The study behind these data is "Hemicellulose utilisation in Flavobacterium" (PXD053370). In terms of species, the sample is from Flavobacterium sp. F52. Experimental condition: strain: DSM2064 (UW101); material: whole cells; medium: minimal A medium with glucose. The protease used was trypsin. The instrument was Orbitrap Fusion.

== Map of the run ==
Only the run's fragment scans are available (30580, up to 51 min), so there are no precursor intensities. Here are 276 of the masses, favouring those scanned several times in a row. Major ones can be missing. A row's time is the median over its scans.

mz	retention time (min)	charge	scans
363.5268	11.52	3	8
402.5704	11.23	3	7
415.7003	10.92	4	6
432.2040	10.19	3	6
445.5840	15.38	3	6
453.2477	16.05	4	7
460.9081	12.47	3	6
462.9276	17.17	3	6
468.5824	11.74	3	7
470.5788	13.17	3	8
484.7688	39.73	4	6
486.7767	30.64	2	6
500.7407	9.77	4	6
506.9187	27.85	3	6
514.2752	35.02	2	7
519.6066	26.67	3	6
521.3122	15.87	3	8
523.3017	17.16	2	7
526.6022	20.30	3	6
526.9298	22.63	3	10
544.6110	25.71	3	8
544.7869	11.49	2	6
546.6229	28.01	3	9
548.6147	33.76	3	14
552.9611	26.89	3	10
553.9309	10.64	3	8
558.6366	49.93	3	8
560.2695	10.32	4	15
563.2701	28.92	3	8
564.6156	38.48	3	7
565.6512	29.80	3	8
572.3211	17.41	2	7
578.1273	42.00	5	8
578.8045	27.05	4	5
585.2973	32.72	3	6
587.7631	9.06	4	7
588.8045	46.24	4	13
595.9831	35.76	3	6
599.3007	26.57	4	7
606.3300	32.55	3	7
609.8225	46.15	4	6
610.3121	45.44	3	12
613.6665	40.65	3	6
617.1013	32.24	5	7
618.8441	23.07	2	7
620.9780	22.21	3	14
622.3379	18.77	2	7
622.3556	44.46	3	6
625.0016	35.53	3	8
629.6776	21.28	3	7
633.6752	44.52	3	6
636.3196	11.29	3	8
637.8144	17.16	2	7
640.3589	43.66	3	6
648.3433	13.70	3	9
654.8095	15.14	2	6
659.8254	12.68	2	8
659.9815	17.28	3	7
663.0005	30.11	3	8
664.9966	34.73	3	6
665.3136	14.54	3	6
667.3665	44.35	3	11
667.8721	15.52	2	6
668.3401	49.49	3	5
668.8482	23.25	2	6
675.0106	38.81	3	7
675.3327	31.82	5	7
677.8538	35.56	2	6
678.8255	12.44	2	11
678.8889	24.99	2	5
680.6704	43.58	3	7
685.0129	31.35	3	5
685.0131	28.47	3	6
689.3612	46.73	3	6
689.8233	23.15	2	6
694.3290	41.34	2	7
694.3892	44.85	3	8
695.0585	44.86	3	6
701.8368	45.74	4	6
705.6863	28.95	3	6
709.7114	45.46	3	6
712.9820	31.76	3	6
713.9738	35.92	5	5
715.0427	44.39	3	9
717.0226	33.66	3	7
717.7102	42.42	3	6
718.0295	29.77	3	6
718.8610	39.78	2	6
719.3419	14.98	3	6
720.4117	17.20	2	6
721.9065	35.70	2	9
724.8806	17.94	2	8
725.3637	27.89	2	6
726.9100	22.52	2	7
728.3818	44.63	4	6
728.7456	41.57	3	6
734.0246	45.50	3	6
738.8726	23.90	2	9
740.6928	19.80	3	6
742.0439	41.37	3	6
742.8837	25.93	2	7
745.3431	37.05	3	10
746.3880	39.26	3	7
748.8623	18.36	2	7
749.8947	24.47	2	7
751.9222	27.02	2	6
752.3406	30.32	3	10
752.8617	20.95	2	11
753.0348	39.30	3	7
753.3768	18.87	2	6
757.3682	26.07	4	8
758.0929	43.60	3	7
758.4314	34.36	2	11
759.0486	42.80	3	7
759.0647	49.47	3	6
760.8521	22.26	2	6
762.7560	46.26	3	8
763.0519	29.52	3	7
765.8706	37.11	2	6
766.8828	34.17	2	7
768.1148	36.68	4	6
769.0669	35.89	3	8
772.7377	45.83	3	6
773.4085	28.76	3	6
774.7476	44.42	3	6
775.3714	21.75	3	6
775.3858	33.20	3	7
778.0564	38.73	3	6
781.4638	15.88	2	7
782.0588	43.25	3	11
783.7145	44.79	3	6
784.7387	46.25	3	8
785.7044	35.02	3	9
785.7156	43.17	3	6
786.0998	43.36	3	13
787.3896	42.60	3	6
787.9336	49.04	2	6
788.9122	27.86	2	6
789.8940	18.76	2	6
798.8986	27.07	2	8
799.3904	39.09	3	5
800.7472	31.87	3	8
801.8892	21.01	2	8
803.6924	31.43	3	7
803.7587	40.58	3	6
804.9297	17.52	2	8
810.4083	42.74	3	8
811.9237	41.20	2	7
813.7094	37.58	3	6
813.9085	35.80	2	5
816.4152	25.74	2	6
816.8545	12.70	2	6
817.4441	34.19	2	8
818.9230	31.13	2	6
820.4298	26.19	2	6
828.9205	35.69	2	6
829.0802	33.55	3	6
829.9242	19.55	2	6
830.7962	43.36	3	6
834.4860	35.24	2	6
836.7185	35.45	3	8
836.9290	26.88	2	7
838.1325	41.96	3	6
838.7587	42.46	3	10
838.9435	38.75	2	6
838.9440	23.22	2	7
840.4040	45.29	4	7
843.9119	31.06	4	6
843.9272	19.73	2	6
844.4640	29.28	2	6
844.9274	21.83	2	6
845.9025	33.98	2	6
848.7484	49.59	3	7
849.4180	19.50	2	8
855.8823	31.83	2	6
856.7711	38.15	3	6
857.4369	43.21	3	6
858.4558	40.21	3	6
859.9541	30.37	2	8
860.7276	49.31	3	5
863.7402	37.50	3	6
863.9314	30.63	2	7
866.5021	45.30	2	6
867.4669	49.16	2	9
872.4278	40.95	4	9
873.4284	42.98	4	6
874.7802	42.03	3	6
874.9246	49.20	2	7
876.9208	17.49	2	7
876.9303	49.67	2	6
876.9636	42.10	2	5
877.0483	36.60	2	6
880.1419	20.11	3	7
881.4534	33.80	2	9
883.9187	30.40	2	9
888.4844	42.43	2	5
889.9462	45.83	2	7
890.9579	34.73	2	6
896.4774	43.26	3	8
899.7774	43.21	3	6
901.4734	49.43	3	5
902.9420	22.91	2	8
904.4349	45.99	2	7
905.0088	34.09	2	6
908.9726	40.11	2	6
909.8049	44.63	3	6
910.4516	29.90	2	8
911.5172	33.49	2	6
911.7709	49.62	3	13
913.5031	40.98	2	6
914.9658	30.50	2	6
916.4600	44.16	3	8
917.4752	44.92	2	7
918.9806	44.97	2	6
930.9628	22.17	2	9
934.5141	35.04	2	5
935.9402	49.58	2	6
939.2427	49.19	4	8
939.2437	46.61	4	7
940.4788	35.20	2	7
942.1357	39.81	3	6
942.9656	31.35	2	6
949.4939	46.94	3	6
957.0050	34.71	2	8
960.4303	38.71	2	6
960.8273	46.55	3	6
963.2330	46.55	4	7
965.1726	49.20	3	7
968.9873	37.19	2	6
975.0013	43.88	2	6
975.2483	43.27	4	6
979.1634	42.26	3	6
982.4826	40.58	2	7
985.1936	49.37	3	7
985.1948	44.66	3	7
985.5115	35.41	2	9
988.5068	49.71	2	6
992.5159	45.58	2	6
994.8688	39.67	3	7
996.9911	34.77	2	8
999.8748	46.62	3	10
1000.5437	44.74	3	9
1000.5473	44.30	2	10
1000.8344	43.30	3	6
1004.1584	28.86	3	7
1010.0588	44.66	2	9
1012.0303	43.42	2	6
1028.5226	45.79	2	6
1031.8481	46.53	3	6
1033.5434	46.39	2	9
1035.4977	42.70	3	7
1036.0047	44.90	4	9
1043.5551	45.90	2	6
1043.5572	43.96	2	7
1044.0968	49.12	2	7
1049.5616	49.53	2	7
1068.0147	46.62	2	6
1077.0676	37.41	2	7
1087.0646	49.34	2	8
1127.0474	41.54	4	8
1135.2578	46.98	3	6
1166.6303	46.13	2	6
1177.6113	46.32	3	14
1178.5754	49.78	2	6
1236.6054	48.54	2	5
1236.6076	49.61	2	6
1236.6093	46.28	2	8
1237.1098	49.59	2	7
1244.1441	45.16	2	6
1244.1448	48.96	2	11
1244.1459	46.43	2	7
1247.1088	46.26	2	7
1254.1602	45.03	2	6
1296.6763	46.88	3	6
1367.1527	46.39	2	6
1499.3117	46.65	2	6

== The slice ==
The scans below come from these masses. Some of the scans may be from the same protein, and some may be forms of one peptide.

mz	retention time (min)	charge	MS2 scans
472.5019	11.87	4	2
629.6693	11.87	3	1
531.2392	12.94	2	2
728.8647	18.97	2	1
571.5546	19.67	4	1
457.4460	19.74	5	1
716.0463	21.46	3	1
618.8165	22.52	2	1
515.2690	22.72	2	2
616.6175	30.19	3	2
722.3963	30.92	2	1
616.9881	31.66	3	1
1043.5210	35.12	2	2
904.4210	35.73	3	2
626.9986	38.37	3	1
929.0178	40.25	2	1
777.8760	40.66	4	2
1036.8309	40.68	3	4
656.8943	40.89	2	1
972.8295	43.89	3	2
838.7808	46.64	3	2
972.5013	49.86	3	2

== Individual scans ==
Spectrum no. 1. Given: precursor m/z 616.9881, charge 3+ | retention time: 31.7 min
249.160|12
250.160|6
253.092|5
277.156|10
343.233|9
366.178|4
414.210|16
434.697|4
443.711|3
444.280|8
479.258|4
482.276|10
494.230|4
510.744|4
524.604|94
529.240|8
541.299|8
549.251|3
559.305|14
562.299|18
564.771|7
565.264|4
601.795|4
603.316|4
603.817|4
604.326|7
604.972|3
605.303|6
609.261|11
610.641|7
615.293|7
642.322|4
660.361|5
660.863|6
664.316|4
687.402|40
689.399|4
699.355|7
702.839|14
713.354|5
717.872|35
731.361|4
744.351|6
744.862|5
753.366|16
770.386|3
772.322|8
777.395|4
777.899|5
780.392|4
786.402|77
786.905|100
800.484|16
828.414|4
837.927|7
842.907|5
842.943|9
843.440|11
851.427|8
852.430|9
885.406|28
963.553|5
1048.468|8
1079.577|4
Candidates, best first:
1. YIHDLQDYIKDTPVK as its M+1 isotope (prob. 0.90)
Marked peaks: 343.233 y3, 444.280 y4, 559.305 y5, 687.402 y6, 800.484 y7, 963.553 y8, 482.276 y8²⁺, 603.817 y10²⁺, 660.361 y11²⁺, 717.872 y12²⁺, 786.402 y13²⁺, 524.604 y13³⁺, 842.943 y14²⁺, 562.299 y14³⁺, 277.156 b2, 414.210 b3, 529.240 b4, 642.322 b5, 770.386 b6, 885.406 b7, 1048.468 b8, 702.839 b11²⁺, 753.366 b12²⁺, 851.427 b14²⁺, 541.299 y5-H2O, 777.395 y13-H2O²⁺, 777.899 y13-NH3²⁺, 434.697 b7-NH3²⁺, 744.351 b12-H2O²⁺, 842.907 b14-NH3²⁺, 249.160 a2, 610.641 parent-H2O³⁺, 253.092 internal HD, 366.178 internal IHD, 479.258 internal IHDL, 494.230 internal HDLQ, 660.863 y11²⁺ iso1, 786.905 y13²⁺ iso1, 843.440 y14²⁺ iso1

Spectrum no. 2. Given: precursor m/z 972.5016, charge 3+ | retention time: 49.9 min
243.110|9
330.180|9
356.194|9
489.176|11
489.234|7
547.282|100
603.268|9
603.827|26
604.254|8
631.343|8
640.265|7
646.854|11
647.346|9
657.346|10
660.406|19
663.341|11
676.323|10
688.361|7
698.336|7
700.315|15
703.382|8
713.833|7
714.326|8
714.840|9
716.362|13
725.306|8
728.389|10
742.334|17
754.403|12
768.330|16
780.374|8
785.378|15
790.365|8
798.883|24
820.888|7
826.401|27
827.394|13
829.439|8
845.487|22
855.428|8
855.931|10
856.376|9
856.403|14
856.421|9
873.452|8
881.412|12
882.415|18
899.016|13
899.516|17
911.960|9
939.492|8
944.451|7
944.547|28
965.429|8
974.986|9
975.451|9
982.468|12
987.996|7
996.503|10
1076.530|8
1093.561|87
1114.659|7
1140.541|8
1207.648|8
Candidates, best first:
1. NTYFNQITASTQGGLIIPGIYSLSNSR (prob. 0.90)
Marked peaks: 663.341 y6, 826.401 y7, 939.492 y8, 996.503 y9, 1093.561 y10, 547.282 y10²⁺, 603.827 y11²⁺, 640.265 b5, 768.330 b6, 881.412 b7, 982.468 b8, 1140.541 b10, 1076.530 y10-NH3, 829.439 y16-NH3²⁺, 965.429 b8-NH3, 243.110 internal QGG, 356.194 internal NQI, 631.343 internal PGIYSL

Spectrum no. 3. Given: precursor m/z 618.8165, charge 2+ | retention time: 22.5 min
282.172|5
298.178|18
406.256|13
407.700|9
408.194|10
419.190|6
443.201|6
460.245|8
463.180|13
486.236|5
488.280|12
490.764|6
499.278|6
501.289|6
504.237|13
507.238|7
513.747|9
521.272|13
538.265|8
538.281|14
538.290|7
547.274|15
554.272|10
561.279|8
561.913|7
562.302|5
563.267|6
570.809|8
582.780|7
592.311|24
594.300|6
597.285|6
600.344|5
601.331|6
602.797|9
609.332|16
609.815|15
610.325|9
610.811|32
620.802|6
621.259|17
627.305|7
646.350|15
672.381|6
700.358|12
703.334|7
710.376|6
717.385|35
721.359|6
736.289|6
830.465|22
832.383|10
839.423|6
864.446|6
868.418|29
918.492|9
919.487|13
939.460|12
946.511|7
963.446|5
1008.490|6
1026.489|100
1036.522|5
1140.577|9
Candidates, best first:
1. PISAFEADMKK (prob. 0.90)
Source protein: Amino acid permease (NU08_1209, A0A444W0W0, Flavobacterium anhuiense)
Marked peaks: 521.272 y4, 592.311 y5, 721.359 y6, 868.418 y7, 939.460 y8, 1026.489 y9, 513.747 y9²⁺, 298.178 b3, 703.334 y6-H2O, 1008.490 y9-H2O, 561.279 y10-H2O²⁺, 627.305 b6-H2O, 609.815 parent-H2O²⁺, 419.190 internal AFEA, 463.180 internal FEAD

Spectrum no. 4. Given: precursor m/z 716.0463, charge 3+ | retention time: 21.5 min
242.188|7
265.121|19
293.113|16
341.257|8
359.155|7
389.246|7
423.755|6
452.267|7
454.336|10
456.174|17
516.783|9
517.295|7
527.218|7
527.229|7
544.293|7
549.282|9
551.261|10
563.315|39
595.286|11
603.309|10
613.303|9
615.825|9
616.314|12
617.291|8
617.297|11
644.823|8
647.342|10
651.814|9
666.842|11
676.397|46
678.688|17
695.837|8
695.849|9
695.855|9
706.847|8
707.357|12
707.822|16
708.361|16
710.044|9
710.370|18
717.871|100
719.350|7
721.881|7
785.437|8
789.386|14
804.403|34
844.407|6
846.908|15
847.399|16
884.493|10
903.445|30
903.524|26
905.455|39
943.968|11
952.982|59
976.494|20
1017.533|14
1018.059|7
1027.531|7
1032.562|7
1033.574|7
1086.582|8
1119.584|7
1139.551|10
Candidates, best first:
1. IKVLDSENQSEGGILSSNKK (prob. 0.99)
Source protein: DUF3857 domain-containing protein (SAMN02927916_0352, A0ABY0L5H8, Flavobacterium anhuiense)
Marked peaks: 389.246 y3, 563.315 y5, 676.397 y6, 423.755 y8²⁺, 903.524 y9, 452.267 y9²⁺, 1032.562 y10, 516.783 y10²⁺, 1119.584 y11, 789.386 y15²⁺, 846.908 y16²⁺, 903.445 y17²⁺, 952.982 y18²⁺, 242.188 b2, 341.257 b3, 454.336 b4, 785.437 b7, 1027.531 b9, 615.825 y12-NH3²⁺, 943.968 y18-H2O²⁺, 549.282 b10-NH3²⁺, 613.303 b11-H2O²⁺, 710.044 parent-H2O³⁺, 710.370 parent-NH3³⁺, 1033.574 y10 iso1
Looks chimeric with: YEYATSAEELQK/2 at m/z 716.33, with 293.113 b2, 456.174 b3, 517.295 y4, 804.403 y7, 905.455 y8, 976.494 y9, 1139.551 y10

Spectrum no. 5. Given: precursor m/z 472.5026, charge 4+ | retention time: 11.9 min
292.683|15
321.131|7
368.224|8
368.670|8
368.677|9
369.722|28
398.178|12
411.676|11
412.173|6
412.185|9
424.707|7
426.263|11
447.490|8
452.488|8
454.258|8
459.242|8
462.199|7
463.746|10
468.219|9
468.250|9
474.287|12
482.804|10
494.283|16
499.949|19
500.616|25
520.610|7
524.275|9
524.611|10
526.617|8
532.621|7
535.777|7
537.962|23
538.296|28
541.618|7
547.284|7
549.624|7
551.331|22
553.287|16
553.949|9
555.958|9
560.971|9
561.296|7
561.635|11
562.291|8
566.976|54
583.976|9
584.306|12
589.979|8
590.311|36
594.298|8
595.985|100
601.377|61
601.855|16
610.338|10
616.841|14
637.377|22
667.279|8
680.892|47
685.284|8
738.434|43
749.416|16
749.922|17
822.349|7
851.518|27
Candidates, best first:
1. TSSNHSATHLLHQGLRK (prob. 0.99)
Marked peaks: 601.377 y5, 738.434 y6, 369.722 y6²⁺, 851.518 y7, 426.263 y7²⁺, 482.804 y8²⁺, 551.331 y9²⁺, 601.855 y10²⁺, 637.377 y11²⁺, 680.892 y12²⁺, 454.258 y12³⁺, 749.416 y13²⁺, 499.949 y13³⁺, 537.962 y14³⁺, 566.976 y15³⁺, 595.985 y16³⁺, 685.284 b7, 462.199 b9²⁺, 292.683 y5-NH3²⁺, 474.287 y8-NH3²⁺, 667.279 b7-H2O, 468.250 parent-NH3⁴⁺, 538.296 y14³⁺ iso1, 749.922 y13²⁺ iso1

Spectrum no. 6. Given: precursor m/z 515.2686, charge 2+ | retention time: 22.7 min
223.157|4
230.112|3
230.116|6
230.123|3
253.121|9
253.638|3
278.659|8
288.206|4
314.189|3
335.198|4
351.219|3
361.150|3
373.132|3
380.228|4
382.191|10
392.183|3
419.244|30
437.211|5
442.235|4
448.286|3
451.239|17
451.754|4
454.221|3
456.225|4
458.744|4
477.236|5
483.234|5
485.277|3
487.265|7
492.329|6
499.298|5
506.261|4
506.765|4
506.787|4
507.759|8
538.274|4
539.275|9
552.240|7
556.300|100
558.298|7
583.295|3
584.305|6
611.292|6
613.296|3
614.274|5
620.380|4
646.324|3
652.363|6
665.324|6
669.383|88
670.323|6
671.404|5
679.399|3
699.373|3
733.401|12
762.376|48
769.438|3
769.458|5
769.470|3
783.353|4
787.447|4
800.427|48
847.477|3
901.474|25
Candidates, best first:
1. GATMLHMIR (prob. 0.99)
Marked peaks: 288.206 y2, 419.244 y3, 556.300 y4, 278.659 y4²⁺, 669.383 y5, 335.198 y5²⁺, 800.427 y6, 901.474 y7, 451.239 y7²⁺, 230.112 b3, 361.150 b4, 611.292 b6, 539.275 y4-NH3, 652.363 y5-NH3, 442.235 y7-H2O²⁺, 456.225 b5-H2O, 506.261 parent-H2O²⁺, 506.765 parent-NH3²⁺, 382.191 internal MLH, 483.234 internal TMLH

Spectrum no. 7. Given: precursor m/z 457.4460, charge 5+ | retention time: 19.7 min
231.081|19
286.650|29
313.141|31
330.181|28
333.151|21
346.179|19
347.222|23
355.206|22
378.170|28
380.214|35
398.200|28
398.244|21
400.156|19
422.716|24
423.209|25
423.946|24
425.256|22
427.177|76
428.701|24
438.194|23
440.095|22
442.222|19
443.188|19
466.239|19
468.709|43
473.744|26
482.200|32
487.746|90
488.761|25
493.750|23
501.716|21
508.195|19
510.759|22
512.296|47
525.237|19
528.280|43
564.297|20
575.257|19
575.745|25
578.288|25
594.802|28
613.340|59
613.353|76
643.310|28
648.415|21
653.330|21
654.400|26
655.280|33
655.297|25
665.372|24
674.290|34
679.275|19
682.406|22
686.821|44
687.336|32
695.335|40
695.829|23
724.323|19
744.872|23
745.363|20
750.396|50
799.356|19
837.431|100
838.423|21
Candidates, best first:
1. KVHFLGLVSDGGVHSHTSHLR (prob. 0.90)
Source protein: 2,3-bisphosphoglycerate-independent phosphoglycerate mutase (gpmI, A0A444W244, Flavobacterium anhuiense)
Marked peaks: 425.256 y3, 613.340 y5, 750.396 y6, 837.431 y7, 487.746 y8²⁺, 695.335 y13²⁺, 744.872 y14²⁺, 512.296 b4, 682.406 b6, 398.244 b7²⁺, 528.280 y9-H2O²⁺, 643.310 y12-NH3²⁺, 686.821 y13-NH3²⁺, 347.222 b3-H2O, 665.372 b6-NH3

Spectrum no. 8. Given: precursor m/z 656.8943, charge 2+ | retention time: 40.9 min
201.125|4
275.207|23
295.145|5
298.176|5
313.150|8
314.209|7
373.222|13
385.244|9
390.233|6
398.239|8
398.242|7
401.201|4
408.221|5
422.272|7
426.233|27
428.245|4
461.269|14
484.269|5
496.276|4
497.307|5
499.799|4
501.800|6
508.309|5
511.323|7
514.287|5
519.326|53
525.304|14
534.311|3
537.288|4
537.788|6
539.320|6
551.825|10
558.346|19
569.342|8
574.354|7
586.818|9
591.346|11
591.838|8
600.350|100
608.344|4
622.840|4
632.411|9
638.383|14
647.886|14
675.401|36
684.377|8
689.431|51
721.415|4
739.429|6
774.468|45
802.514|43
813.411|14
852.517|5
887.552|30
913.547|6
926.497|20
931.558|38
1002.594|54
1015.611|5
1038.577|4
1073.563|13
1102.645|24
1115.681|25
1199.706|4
Candidates, best first:
1. LPSQLVTIADKK (prob. 0.99)
Marked peaks: 275.207 y2, 390.233 y3, 461.269 y4, 574.354 y5, 675.401 y6, 774.468 y7, 887.552 y8, 1015.611 y9, 508.309 y9²⁺, 1102.645 y10, 551.825 y10²⁺, 1199.706 y11, 600.350 y11²⁺, 298.176 b3, 426.233 b4, 539.320 b5, 638.383 b6, 739.429 b7, 852.517 b8, 1038.577 b10, 499.799 y9-NH3²⁺, 591.346 y11-H2O²⁺, 591.838 y11-NH3²⁺, 408.221 b4-H2O, 721.415 b7-H2O, 398.239 a4, 511.323 a5, 647.886 parent-H2O²⁺, 201.125 internal VT, 313.150 internal PSQ, 314.209 internal LVT, 385.244 internal VTIA, 401.201 internal TIAD, 525.304 internal PSQLV

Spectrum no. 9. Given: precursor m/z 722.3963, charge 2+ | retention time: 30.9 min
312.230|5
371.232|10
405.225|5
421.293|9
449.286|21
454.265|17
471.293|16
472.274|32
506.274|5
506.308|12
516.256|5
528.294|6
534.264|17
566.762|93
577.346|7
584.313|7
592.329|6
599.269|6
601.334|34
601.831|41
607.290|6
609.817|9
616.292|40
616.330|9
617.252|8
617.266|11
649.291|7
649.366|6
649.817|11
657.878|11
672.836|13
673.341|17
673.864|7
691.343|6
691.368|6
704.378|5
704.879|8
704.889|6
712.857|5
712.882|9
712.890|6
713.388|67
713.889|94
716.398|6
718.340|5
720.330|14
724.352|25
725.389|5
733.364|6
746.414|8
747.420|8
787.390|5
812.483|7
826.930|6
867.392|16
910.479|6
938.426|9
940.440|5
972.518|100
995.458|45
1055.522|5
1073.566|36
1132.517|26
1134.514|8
Candidates, best first:
1. EIKTPEELVVMR (prob. 0.99)
Marked peaks: 405.225 y3, 746.414 y6, 972.518 y8, 1073.566 y9, 601.334 y10²⁺, 657.878 y11²⁺, 371.232 b3, 472.274 b4, 592.329 y10-H2O²⁺, 649.366 y11-NH3²⁺, 454.265 b4-H2O, 713.388 parent-H2O²⁺, 713.889 parent-NH3²⁺, 312.230 internal LVV, 601.831 y10²⁺ iso1

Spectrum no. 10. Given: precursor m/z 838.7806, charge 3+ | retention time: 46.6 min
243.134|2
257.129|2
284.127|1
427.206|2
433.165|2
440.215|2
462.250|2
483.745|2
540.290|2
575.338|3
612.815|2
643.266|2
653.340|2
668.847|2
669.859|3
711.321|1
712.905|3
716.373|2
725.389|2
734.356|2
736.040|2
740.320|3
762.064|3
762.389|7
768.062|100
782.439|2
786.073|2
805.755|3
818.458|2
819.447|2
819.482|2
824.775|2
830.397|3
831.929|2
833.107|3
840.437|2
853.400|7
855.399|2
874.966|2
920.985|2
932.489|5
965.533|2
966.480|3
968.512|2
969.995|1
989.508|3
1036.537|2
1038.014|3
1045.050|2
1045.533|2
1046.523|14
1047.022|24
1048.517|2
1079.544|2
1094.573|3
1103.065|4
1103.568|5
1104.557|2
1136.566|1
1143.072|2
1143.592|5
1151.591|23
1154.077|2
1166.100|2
Candidates, best first:
1. VIPINDNGELIIEEFDKLLSDK (prob. 0.99)
Marked peaks: 462.250 y4, 575.338 y5, 818.458 y7, 965.533 y8, 1094.573 y9, 668.847 y11²⁺, 725.389 y12²⁺, 874.966 y15²⁺, 989.508 y17²⁺, 1046.523 y18²⁺, 1103.065 y19²⁺, 1151.591 y20²⁺, 768.062 y20³⁺, 805.755 y21³⁺, 1038.014 y18-NH3²⁺, 1143.072 y20-NH3²⁺, 1048.517 b10-NH3, 833.107 parent-NH3³⁺, 440.215 internal PIND, 1047.022 y18²⁺ iso1, 1103.568 y19²⁺ iso1

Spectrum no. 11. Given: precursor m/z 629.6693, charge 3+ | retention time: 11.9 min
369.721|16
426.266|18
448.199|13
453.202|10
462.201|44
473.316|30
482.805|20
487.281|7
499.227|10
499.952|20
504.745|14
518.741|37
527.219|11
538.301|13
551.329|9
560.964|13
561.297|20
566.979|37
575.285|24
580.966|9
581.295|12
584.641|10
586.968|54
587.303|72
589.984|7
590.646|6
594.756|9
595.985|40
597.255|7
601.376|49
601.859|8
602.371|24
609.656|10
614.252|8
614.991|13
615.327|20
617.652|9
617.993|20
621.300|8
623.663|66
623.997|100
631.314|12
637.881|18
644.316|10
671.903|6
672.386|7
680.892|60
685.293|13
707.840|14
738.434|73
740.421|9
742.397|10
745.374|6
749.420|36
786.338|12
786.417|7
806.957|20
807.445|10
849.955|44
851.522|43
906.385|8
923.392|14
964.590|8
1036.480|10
The same neutral mass as scan 5, at another charge and at about the same time. Recurring here: that scan's y7²⁺, y8²⁺, y9²⁺, y10²⁺, y12²⁺, y13²⁺, y15³⁺ and y16³⁺.
Candidates, best first:
1. TSSNHSATHLLHQGLRK (prob. 0.99)
Marked peaks: 473.316 y4, 601.376 y5, 738.434 y6, 369.721 y6²⁺, 851.522 y7, 426.266 y7²⁺, 964.590 y8, 482.805 y8²⁺, 551.329 y9²⁺, 601.859 y10²⁺, 680.892 y12²⁺, 749.420 y13²⁺, 849.955 y15²⁺, 566.979 y15³⁺, 595.985 y16³⁺, 527.219 b5, 614.252 b6, 685.293 b7, 786.338 b8, 923.392 b9, 462.201 b9²⁺, 1036.480 b10, 518.741 b10²⁺, 575.285 b11²⁺, 707.840 b13²⁺, 672.386 y12-NH3²⁺, 740.421 y13-H2O²⁺, 453.202 b9-H2O²⁺, 499.227 a5, 623.663 parent-H2O³⁺, 623.997 parent-NH3³⁺

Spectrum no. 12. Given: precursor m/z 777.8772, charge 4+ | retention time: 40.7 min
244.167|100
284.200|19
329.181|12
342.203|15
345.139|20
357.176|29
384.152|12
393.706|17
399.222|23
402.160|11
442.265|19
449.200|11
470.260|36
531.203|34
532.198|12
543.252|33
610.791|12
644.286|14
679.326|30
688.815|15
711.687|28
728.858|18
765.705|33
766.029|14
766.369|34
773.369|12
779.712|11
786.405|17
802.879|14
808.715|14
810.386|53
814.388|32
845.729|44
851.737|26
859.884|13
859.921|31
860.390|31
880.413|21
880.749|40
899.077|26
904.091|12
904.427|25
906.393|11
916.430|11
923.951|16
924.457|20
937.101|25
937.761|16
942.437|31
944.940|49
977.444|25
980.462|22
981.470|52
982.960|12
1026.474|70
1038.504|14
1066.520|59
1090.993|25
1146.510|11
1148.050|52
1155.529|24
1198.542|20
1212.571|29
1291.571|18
Candidates, best first:
1. GLIDASQEYGLDQVYVHAFTDGRDVDPK (prob. 0.99)
Source protein: 2,3-bisphosphoglycerate-independent phosphoglycerate mutase (gpmI, A0A444W244, Flavobacterium anhuiense)
Marked peaks: 244.167 y2, 786.405 y7, 393.706 y7²⁺, 610.791 y11²⁺, 679.326 y12²⁺, 728.858 y13²⁺, 810.386 y14²⁺, 859.921 y15²⁺, 923.951 y16²⁺, 981.470 y17²⁺, 1066.520 y19²⁺, 1148.050 y20²⁺, 765.705 y20³⁺, 1212.571 y21²⁺, 808.715 y21³⁺, 880.413 y23³⁺, 904.091 y24³⁺, 942.437 y25³⁺, 284.200 b3, 399.222 b4, 470.260 b5, 814.388 b8, 977.444 b9, 944.940 b17²⁺, 980.462 b18²⁺, 442.265 a5, 773.369 parent-H2O⁴⁺, 342.203 internal LID, 345.139 internal SQE, 357.176 internal LDQ, 402.160 internal DASQ, 449.200 internal YGLD, 880.749 y23³⁺ iso1, 904.427 y24³⁺ iso1, 924.457 y16²⁺ iso1

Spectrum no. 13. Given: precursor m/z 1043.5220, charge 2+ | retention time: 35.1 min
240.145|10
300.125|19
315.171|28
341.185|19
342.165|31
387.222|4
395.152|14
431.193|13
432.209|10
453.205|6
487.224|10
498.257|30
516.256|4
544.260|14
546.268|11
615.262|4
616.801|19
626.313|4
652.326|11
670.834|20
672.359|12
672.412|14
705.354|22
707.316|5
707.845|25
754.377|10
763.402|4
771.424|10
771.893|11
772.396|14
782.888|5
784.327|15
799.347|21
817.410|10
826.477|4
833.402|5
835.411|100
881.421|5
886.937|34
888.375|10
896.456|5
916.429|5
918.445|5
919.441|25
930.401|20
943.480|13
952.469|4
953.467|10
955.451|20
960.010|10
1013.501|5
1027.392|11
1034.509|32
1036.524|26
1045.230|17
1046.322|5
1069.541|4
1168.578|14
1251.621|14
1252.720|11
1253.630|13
Candidates, best first:
1. IAETEKYPHVTFFFSGGR (prob. 0.90)
Source protein: 2,3-bisphosphoglycerate-independent phosphoglycerate mutase (gpmI, A0A444W244, Flavobacterium anhuiense)
Marked peaks: 918.445 y8, 1251.621 y11, 626.313 y11²⁺, 707.845 y12²⁺, 771.893 y13²⁺, 886.937 y15²⁺, 544.260 b5, 672.359 b6, 835.411 b7, 1069.541 b9, 1168.578 b10, 652.326 y6-H2O, 919.441 b16-NH3²⁺, 1034.509 parent-H2O²⁺, 772.396 y13²⁺ iso1

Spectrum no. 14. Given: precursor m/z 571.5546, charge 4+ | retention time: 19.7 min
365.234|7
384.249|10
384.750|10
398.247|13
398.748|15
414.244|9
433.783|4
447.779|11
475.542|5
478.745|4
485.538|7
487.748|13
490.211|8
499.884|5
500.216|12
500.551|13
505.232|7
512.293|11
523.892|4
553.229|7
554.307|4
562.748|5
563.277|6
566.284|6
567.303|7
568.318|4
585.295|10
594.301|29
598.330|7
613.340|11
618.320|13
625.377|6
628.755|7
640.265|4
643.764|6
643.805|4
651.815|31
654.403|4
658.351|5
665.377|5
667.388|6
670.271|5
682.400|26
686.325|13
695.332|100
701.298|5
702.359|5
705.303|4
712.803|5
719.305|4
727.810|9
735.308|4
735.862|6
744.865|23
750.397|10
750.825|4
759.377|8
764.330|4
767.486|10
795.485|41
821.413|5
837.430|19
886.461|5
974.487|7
Same neutral mass as scan 7, at another charge and at about the same time. The peaks in common include that scan's b6, b7²⁺, y5, y6, y7, y8²⁺, y13²⁺ and y14²⁺.
Candidates, best first:
1. KVHFLGLVSDGGVHSHTSHLR (prob. 0.99)
Source protein: 2,3-bisphosphoglycerate-independent phosphoglycerate mutase (gpmI, A0A444W244, Flavobacterium anhuiense)
Marked peaks: 613.340 y5, 750.397 y6, 837.430 y7, 974.487 y8, 487.748 y8²⁺, 594.301 y11²⁺, 651.815 y12²⁺, 695.332 y13²⁺, 744.865 y14²⁺, 512.293 b4, 625.377 b5, 682.400 b6, 795.485 b7, 398.247 b7²⁺, 447.779 b8²⁺, 886.461 b17²⁺, 478.745 y8-H2O²⁺, 585.295 y11-H2O²⁺, 686.325 y13-H2O²⁺, 735.862 y14-H2O²⁺, 665.377 b6-NH3, 568.318 b11-H2O²⁺, 654.403 a6, 767.486 a7, 567.303 parent-NH3⁴⁺

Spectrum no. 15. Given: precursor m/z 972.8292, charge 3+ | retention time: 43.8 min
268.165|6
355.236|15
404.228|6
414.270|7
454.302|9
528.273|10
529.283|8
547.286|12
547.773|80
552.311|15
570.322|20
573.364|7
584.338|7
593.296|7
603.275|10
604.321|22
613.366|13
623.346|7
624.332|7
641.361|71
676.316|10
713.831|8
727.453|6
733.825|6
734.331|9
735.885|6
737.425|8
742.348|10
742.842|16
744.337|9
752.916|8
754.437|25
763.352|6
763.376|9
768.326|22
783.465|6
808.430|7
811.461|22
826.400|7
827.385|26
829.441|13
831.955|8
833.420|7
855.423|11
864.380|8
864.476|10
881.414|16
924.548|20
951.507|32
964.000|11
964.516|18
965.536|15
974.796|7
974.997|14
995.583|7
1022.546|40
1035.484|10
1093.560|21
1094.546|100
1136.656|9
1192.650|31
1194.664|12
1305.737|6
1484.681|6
Candidates, best first:
1. NTYFNQITASTQGGLIIPGIYSLSN[+0.9840]SR (prob. 0.50)
2. NTYFNQITASTQGGLIIPGIYSLSNSR[+0.9840] (prob. 0.05)
The site of the modification is ambiguous.
Marked peaks for the first candidate: 827.385 y7, 1094.546 y10, 547.773 y10²⁺, 604.321 y11²⁺, 768.326 b6, 881.414 b7, 829.441 y16-H2O²⁺, 864.380 b7-NH3, 1035.484 b9-H2O, 268.165 internal IPG

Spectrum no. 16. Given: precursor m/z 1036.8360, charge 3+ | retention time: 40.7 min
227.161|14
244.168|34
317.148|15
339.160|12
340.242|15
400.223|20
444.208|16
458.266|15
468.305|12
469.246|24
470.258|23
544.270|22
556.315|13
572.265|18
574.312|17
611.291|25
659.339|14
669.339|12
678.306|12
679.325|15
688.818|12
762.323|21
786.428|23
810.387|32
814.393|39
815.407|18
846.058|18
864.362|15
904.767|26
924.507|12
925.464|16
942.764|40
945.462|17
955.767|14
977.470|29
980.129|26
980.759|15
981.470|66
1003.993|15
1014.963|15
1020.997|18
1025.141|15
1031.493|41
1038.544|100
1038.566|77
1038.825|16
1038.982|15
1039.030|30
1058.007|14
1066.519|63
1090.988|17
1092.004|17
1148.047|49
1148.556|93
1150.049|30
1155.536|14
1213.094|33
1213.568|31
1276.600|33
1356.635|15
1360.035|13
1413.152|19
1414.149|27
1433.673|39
The same neutral mass as scan 12, in a different charge state and at about the same time. Recurring here: scan 12's b5, b8, y2, y12²⁺, y14²⁺, y17²⁺, y19²⁺ and y20²⁺.
Candidates, best first:
1. GLIDASQEYGLDQVYVHAFTDGRDVDPK (prob. 0.90)
Source protein: 2,3-bisphosphoglycerate-independent phosphoglycerate mutase (gpmI, A0A444W244, Flavobacterium anhuiense)
Marked peaks: 244.168 y2, 458.266 y4, 679.325 y12²⁺, 810.387 y14²⁺, 981.470 y17²⁺, 1066.519 y19²⁺, 1148.047 y20²⁺, 1276.600 y22²⁺, 1413.152 y25²⁺, 980.129 y26³⁺, 470.258 b5, 814.393 b8, 977.470 b9, 1058.007 y19-NH3²⁺, 1148.556 y20²⁺ iso1

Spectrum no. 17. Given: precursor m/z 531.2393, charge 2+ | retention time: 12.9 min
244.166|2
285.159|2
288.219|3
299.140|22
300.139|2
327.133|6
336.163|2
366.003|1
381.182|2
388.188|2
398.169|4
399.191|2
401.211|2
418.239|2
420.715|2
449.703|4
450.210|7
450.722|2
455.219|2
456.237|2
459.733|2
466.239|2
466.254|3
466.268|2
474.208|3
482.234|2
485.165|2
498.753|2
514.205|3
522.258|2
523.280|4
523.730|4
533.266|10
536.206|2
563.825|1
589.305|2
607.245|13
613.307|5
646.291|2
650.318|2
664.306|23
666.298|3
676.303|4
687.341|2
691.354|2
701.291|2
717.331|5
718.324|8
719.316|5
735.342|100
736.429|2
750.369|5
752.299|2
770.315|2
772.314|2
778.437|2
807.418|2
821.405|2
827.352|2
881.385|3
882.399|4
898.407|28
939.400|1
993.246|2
Candidates, best first:
1. YYAMDRDK (prob. 0.99)
Source protein: 2,3-bisphosphoglycerate-independent phosphoglycerate mutase (gpmI, A0A444W244, Flavobacterium anhuiense)
Marked peaks: 418.239 y3, 533.266 y4, 664.306 y5, 735.342 y6, 898.407 y7, 449.703 y7²⁺, 327.133 b2, 398.169 b3, 401.211 y3-NH3, 646.291 y5-H2O, 717.331 y6-H2O, 881.385 y7-NH3, 299.140 a2, 474.208 internal AMDR

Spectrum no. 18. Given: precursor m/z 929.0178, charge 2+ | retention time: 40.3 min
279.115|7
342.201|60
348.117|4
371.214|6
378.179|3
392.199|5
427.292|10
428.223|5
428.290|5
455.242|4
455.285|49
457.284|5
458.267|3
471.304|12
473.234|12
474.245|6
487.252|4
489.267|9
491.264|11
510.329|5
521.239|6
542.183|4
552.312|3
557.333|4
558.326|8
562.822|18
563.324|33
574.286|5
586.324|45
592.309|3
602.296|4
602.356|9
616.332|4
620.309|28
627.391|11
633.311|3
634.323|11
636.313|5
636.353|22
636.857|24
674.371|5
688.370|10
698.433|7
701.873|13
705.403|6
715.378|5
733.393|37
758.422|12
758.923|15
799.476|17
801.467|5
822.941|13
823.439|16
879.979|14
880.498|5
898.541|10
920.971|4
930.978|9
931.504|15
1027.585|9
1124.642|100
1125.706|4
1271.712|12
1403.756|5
Candidates, best first:
1. VLEIMFPEVTAGVKPAR (prob. 0.99)
Marked peaks: 471.304 y4, 627.391 y6, 698.433 y7, 799.476 y8, 898.541 y9, 1027.585 y10, 1124.642 y11, 562.822 y11²⁺, 1271.712 y12, 636.353 y12²⁺, 701.873 y13²⁺, 758.422 y14²⁺, 822.941 y15²⁺, 342.201 b3, 455.285 b4, 586.324 b5, 733.393 b6, 715.378 b6-H2O, 427.292 a4, 558.326 a5, 279.115 internal MF, 392.199 internal IMF, 473.234 internal FPEV, 521.239 internal EIMF, 636.857 y12²⁺ iso1, 758.923 y14²⁺ iso1, 823.439 y15²⁺ iso1

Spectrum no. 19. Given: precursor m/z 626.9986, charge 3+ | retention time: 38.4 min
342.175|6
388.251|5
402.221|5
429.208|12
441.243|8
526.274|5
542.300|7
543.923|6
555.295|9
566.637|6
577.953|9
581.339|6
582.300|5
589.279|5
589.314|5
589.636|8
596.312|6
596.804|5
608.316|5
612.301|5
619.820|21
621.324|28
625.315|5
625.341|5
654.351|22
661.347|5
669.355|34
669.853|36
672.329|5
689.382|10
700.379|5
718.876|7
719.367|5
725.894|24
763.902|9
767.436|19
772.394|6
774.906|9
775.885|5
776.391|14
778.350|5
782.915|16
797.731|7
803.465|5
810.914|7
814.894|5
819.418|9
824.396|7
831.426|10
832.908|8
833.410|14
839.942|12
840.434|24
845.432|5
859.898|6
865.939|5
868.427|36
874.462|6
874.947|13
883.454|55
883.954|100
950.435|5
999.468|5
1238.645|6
Candidates, best first:
1. ISNNLVEDNLLEHLQK (prob. 0.99)
Source protein: Polyketide synthase (BB050_00579, A0AAC9CZ63, Flavobacterium anhuiense)
Marked peaks: 388.251 y3, 654.351 y5, 767.436 y6, 555.295 y9²⁺, 1238.645 y10, 619.820 y10²⁺, 669.355 y11²⁺, 725.894 y12²⁺, 782.915 y13²⁺, 839.942 y14²⁺, 883.454 y15²⁺, 429.208 b4, 999.468 b9, 831.426 y14-NH3²⁺, 874.947 y15-NH3²⁺, 621.324 parent-NH3³⁺, 342.175 internal NNL, 441.243 internal NNLV, 669.853 y11²⁺ iso1, 883.954 y15²⁺ iso1

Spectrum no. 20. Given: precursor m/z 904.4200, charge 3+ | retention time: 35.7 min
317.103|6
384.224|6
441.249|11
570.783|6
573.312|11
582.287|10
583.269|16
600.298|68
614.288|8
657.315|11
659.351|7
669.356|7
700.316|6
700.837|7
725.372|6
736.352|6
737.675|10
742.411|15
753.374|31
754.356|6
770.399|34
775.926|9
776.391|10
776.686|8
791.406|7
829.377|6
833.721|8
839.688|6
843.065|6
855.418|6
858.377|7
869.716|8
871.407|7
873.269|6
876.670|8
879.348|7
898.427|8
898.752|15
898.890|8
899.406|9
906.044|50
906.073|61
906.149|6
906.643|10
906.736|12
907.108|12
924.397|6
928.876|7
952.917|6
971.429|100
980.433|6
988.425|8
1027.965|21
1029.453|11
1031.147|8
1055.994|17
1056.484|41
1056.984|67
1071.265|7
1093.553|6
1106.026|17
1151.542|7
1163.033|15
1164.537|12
Candidates, best first:
1. TDGLNVGLPEGQMGN[+0.9840]SEVGHMNLGAGR (prob. 0.80)
Source protein: 2,3-bisphosphoglycerate-independent phosphoglycerate mutase (gpmI, A0A444W244, Flavobacterium anhuiense), if the peptide is right
Marked peaks: 855.418 y8, 570.783 y11²⁺, 614.288 y12²⁺, 700.316 y14²⁺, 858.377 y17²⁺, 971.429 y19²⁺, 1027.965 y20²⁺, 1056.484 y21²⁺, 1106.026 y22²⁺, 1163.033 y23²⁺, 600.298 b6, 657.315 b7, 770.399 b8, 582.287 b6-H2O, 583.269 b6-NH3, 753.374 b8-NH3, 1164.537 b12-NH3, 988.425 b20-H2O²⁺, 898.427 parent-H2O³⁺, 898.752 parent-NH3³⁺, 384.224 internal GLNV, 1056.984 y21²⁺ iso1

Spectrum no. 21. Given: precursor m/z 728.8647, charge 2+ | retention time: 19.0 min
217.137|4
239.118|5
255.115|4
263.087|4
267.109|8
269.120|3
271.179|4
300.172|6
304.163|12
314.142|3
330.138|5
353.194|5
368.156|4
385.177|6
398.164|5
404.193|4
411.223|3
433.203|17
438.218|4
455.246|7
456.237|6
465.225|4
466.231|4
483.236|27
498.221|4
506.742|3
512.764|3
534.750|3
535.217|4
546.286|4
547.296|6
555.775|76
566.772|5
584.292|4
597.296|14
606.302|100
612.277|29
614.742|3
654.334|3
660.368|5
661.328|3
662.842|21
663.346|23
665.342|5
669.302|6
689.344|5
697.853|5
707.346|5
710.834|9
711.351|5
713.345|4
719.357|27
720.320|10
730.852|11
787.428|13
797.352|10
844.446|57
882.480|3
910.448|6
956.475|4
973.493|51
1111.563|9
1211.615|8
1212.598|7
Candidates, best first: unassigned
Seems to contain ions of: MLTHEGQIIEER/2 at m/z 728.36, with 304.163 y2, 433.203 y3, 483.236 b4, 546.286 y4, 612.277 b5, 669.302 b6, 787.428 y6, 910.448 b8, 973.493 y8

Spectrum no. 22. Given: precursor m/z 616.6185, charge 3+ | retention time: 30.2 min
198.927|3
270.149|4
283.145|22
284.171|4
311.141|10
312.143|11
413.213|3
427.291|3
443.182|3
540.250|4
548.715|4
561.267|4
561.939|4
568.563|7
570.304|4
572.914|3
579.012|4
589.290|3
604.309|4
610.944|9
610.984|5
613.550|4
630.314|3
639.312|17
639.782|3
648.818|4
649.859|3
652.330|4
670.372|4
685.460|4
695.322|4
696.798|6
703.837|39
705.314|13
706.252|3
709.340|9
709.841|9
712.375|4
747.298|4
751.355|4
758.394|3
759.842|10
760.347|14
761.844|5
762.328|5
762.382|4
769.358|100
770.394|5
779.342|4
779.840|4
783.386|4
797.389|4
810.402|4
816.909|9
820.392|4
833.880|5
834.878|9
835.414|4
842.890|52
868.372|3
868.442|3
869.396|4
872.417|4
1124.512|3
Candidates, best first:
1. YFMETSFRPEEFHK (prob. 0.90)
Source protein: Polyketide synthase (BB050_00579, A0AAC9CZ63, Flavobacterium anhuiense)
Marked peaks: 284.171 y2, 639.312 y10²⁺, 703.837 y11²⁺, 769.358 y12²⁺, 842.890 y13²⁺, 311.141 b2, 630.314 y10-H2O²⁺, 695.322 y11-NH3²⁺, 760.347 y12-H2O²⁺, 833.880 y13-H2O²⁺, 283.145 a2, 610.944 parent-NH3³⁺

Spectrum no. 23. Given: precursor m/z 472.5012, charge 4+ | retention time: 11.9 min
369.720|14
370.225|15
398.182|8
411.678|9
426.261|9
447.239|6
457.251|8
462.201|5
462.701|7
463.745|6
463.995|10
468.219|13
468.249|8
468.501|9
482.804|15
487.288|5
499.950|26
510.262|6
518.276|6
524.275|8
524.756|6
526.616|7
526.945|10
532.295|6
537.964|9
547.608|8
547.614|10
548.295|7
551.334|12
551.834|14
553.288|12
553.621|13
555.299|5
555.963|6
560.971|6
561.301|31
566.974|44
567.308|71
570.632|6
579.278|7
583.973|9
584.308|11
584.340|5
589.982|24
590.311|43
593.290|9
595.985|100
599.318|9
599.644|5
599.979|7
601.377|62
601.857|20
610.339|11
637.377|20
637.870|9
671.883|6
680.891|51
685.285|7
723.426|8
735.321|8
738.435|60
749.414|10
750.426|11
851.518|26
Same precursor as scan 5 and at about the same time. The peaks in common include scan 5's y10²⁺, y11²⁺, y12²⁺, y13²⁺, y13³⁺, y14³⁺, y15³⁺ and y16³⁺.
Candidates, best first:
1. TSSNHSATHLLHQGLRK (prob. 0.99)
Marked peaks: 601.377 y5, 738.435 y6, 369.720 y6²⁺, 851.518 y7, 426.261 y7²⁺, 482.804 y8²⁺, 551.334 y9²⁺, 601.857 y10²⁺, 637.377 y11²⁺, 680.891 y12²⁺, 749.414 y13²⁺, 499.950 y13³⁺, 537.964 y14³⁺, 566.974 y15³⁺, 595.985 y16³⁺, 447.239 y16⁴⁺, 685.285 b7, 462.201 b9²⁺, 671.883 y12-H2O²⁺, 468.249 parent-NH3⁴⁺, 468.501 parent-NH3⁴⁺ iso1, 551.834 y9²⁺ iso1, 567.308 y15³⁺ iso1

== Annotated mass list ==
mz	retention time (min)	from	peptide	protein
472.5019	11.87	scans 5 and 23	TSSNHSATHLLHQGLRK	-
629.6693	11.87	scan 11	TSSNHSATHLLHQGLRK	-
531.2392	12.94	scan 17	YYAMDRDK	gpmI
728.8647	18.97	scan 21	unknown	-
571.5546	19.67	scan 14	KVHFLGLVSDGGVHSHTSHLR	gpmI
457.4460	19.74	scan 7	KVHFLGLVSDGGVHSHTSHLR	gpmI
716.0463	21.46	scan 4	IKVLDSENQSEGGILSSNKK	DUF3857 domain-containing protein (A0ABY0L5H8)
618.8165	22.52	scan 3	PISAFEADMKK	Amino acid permease (A0A444W0W0)
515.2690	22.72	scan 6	GATMLHMIR	-
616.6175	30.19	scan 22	YFMETSFRPEEFHK	Polyketide synthase (A0AAC9CZ63)
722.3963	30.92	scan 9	EIKTPEELVVMR	-
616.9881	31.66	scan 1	YIHDLQDYIKDTPVK as its M+1 isotope	-
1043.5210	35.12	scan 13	IAETEKYPHVTFFFSGGR	gpmI
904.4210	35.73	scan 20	TDGLNVGLPEGQMGN[+0.9840]SEVGHMNLGAGR (uncertain)	gpmI, if the peptide is right
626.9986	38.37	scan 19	ISNNLVEDNLLEHLQK	Polyketide synthase (A0AAC9CZ63)
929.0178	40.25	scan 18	VLEIMFPEVTAGVKPAR	-
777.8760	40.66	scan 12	GLIDASQEYGLDQVYVHAFTDGRDVDPK	gpmI
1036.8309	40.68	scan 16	GLIDASQEYGLDQVYVHAFTDGRDVDPK	gpmI
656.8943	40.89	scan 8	LPSQLVTIADKK	-
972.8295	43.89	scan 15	NTYFNQITASTQGGLIIPGIYSLSN[+0.9840]SR (only a guess)	-
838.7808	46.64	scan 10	VIPINDNGELIIEEFDKLLSDK	-
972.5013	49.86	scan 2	NTYFNQITASTQGGLIIPGIYSLSNSR	-

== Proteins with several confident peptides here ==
- Scans 7, 12, 13, 14, 16 and 17: 4 peptides of 2,3-bisphosphoglycerate-independent phosphoglycerate mutase (gpmI, A0A444W244, Flavobacterium anhuiense). These scans cover residues 109-157, 184-191 and 327-344 of its 505 residues. Scan 20 may belong here too.
- Scans 19 and 22: 2 peptides of Polyketide synthase (BB050_00579, A0AAC9CZ63, Flavobacterium anhuiense). These scans cover residues 179-192 and 432-447 of its 534 residues.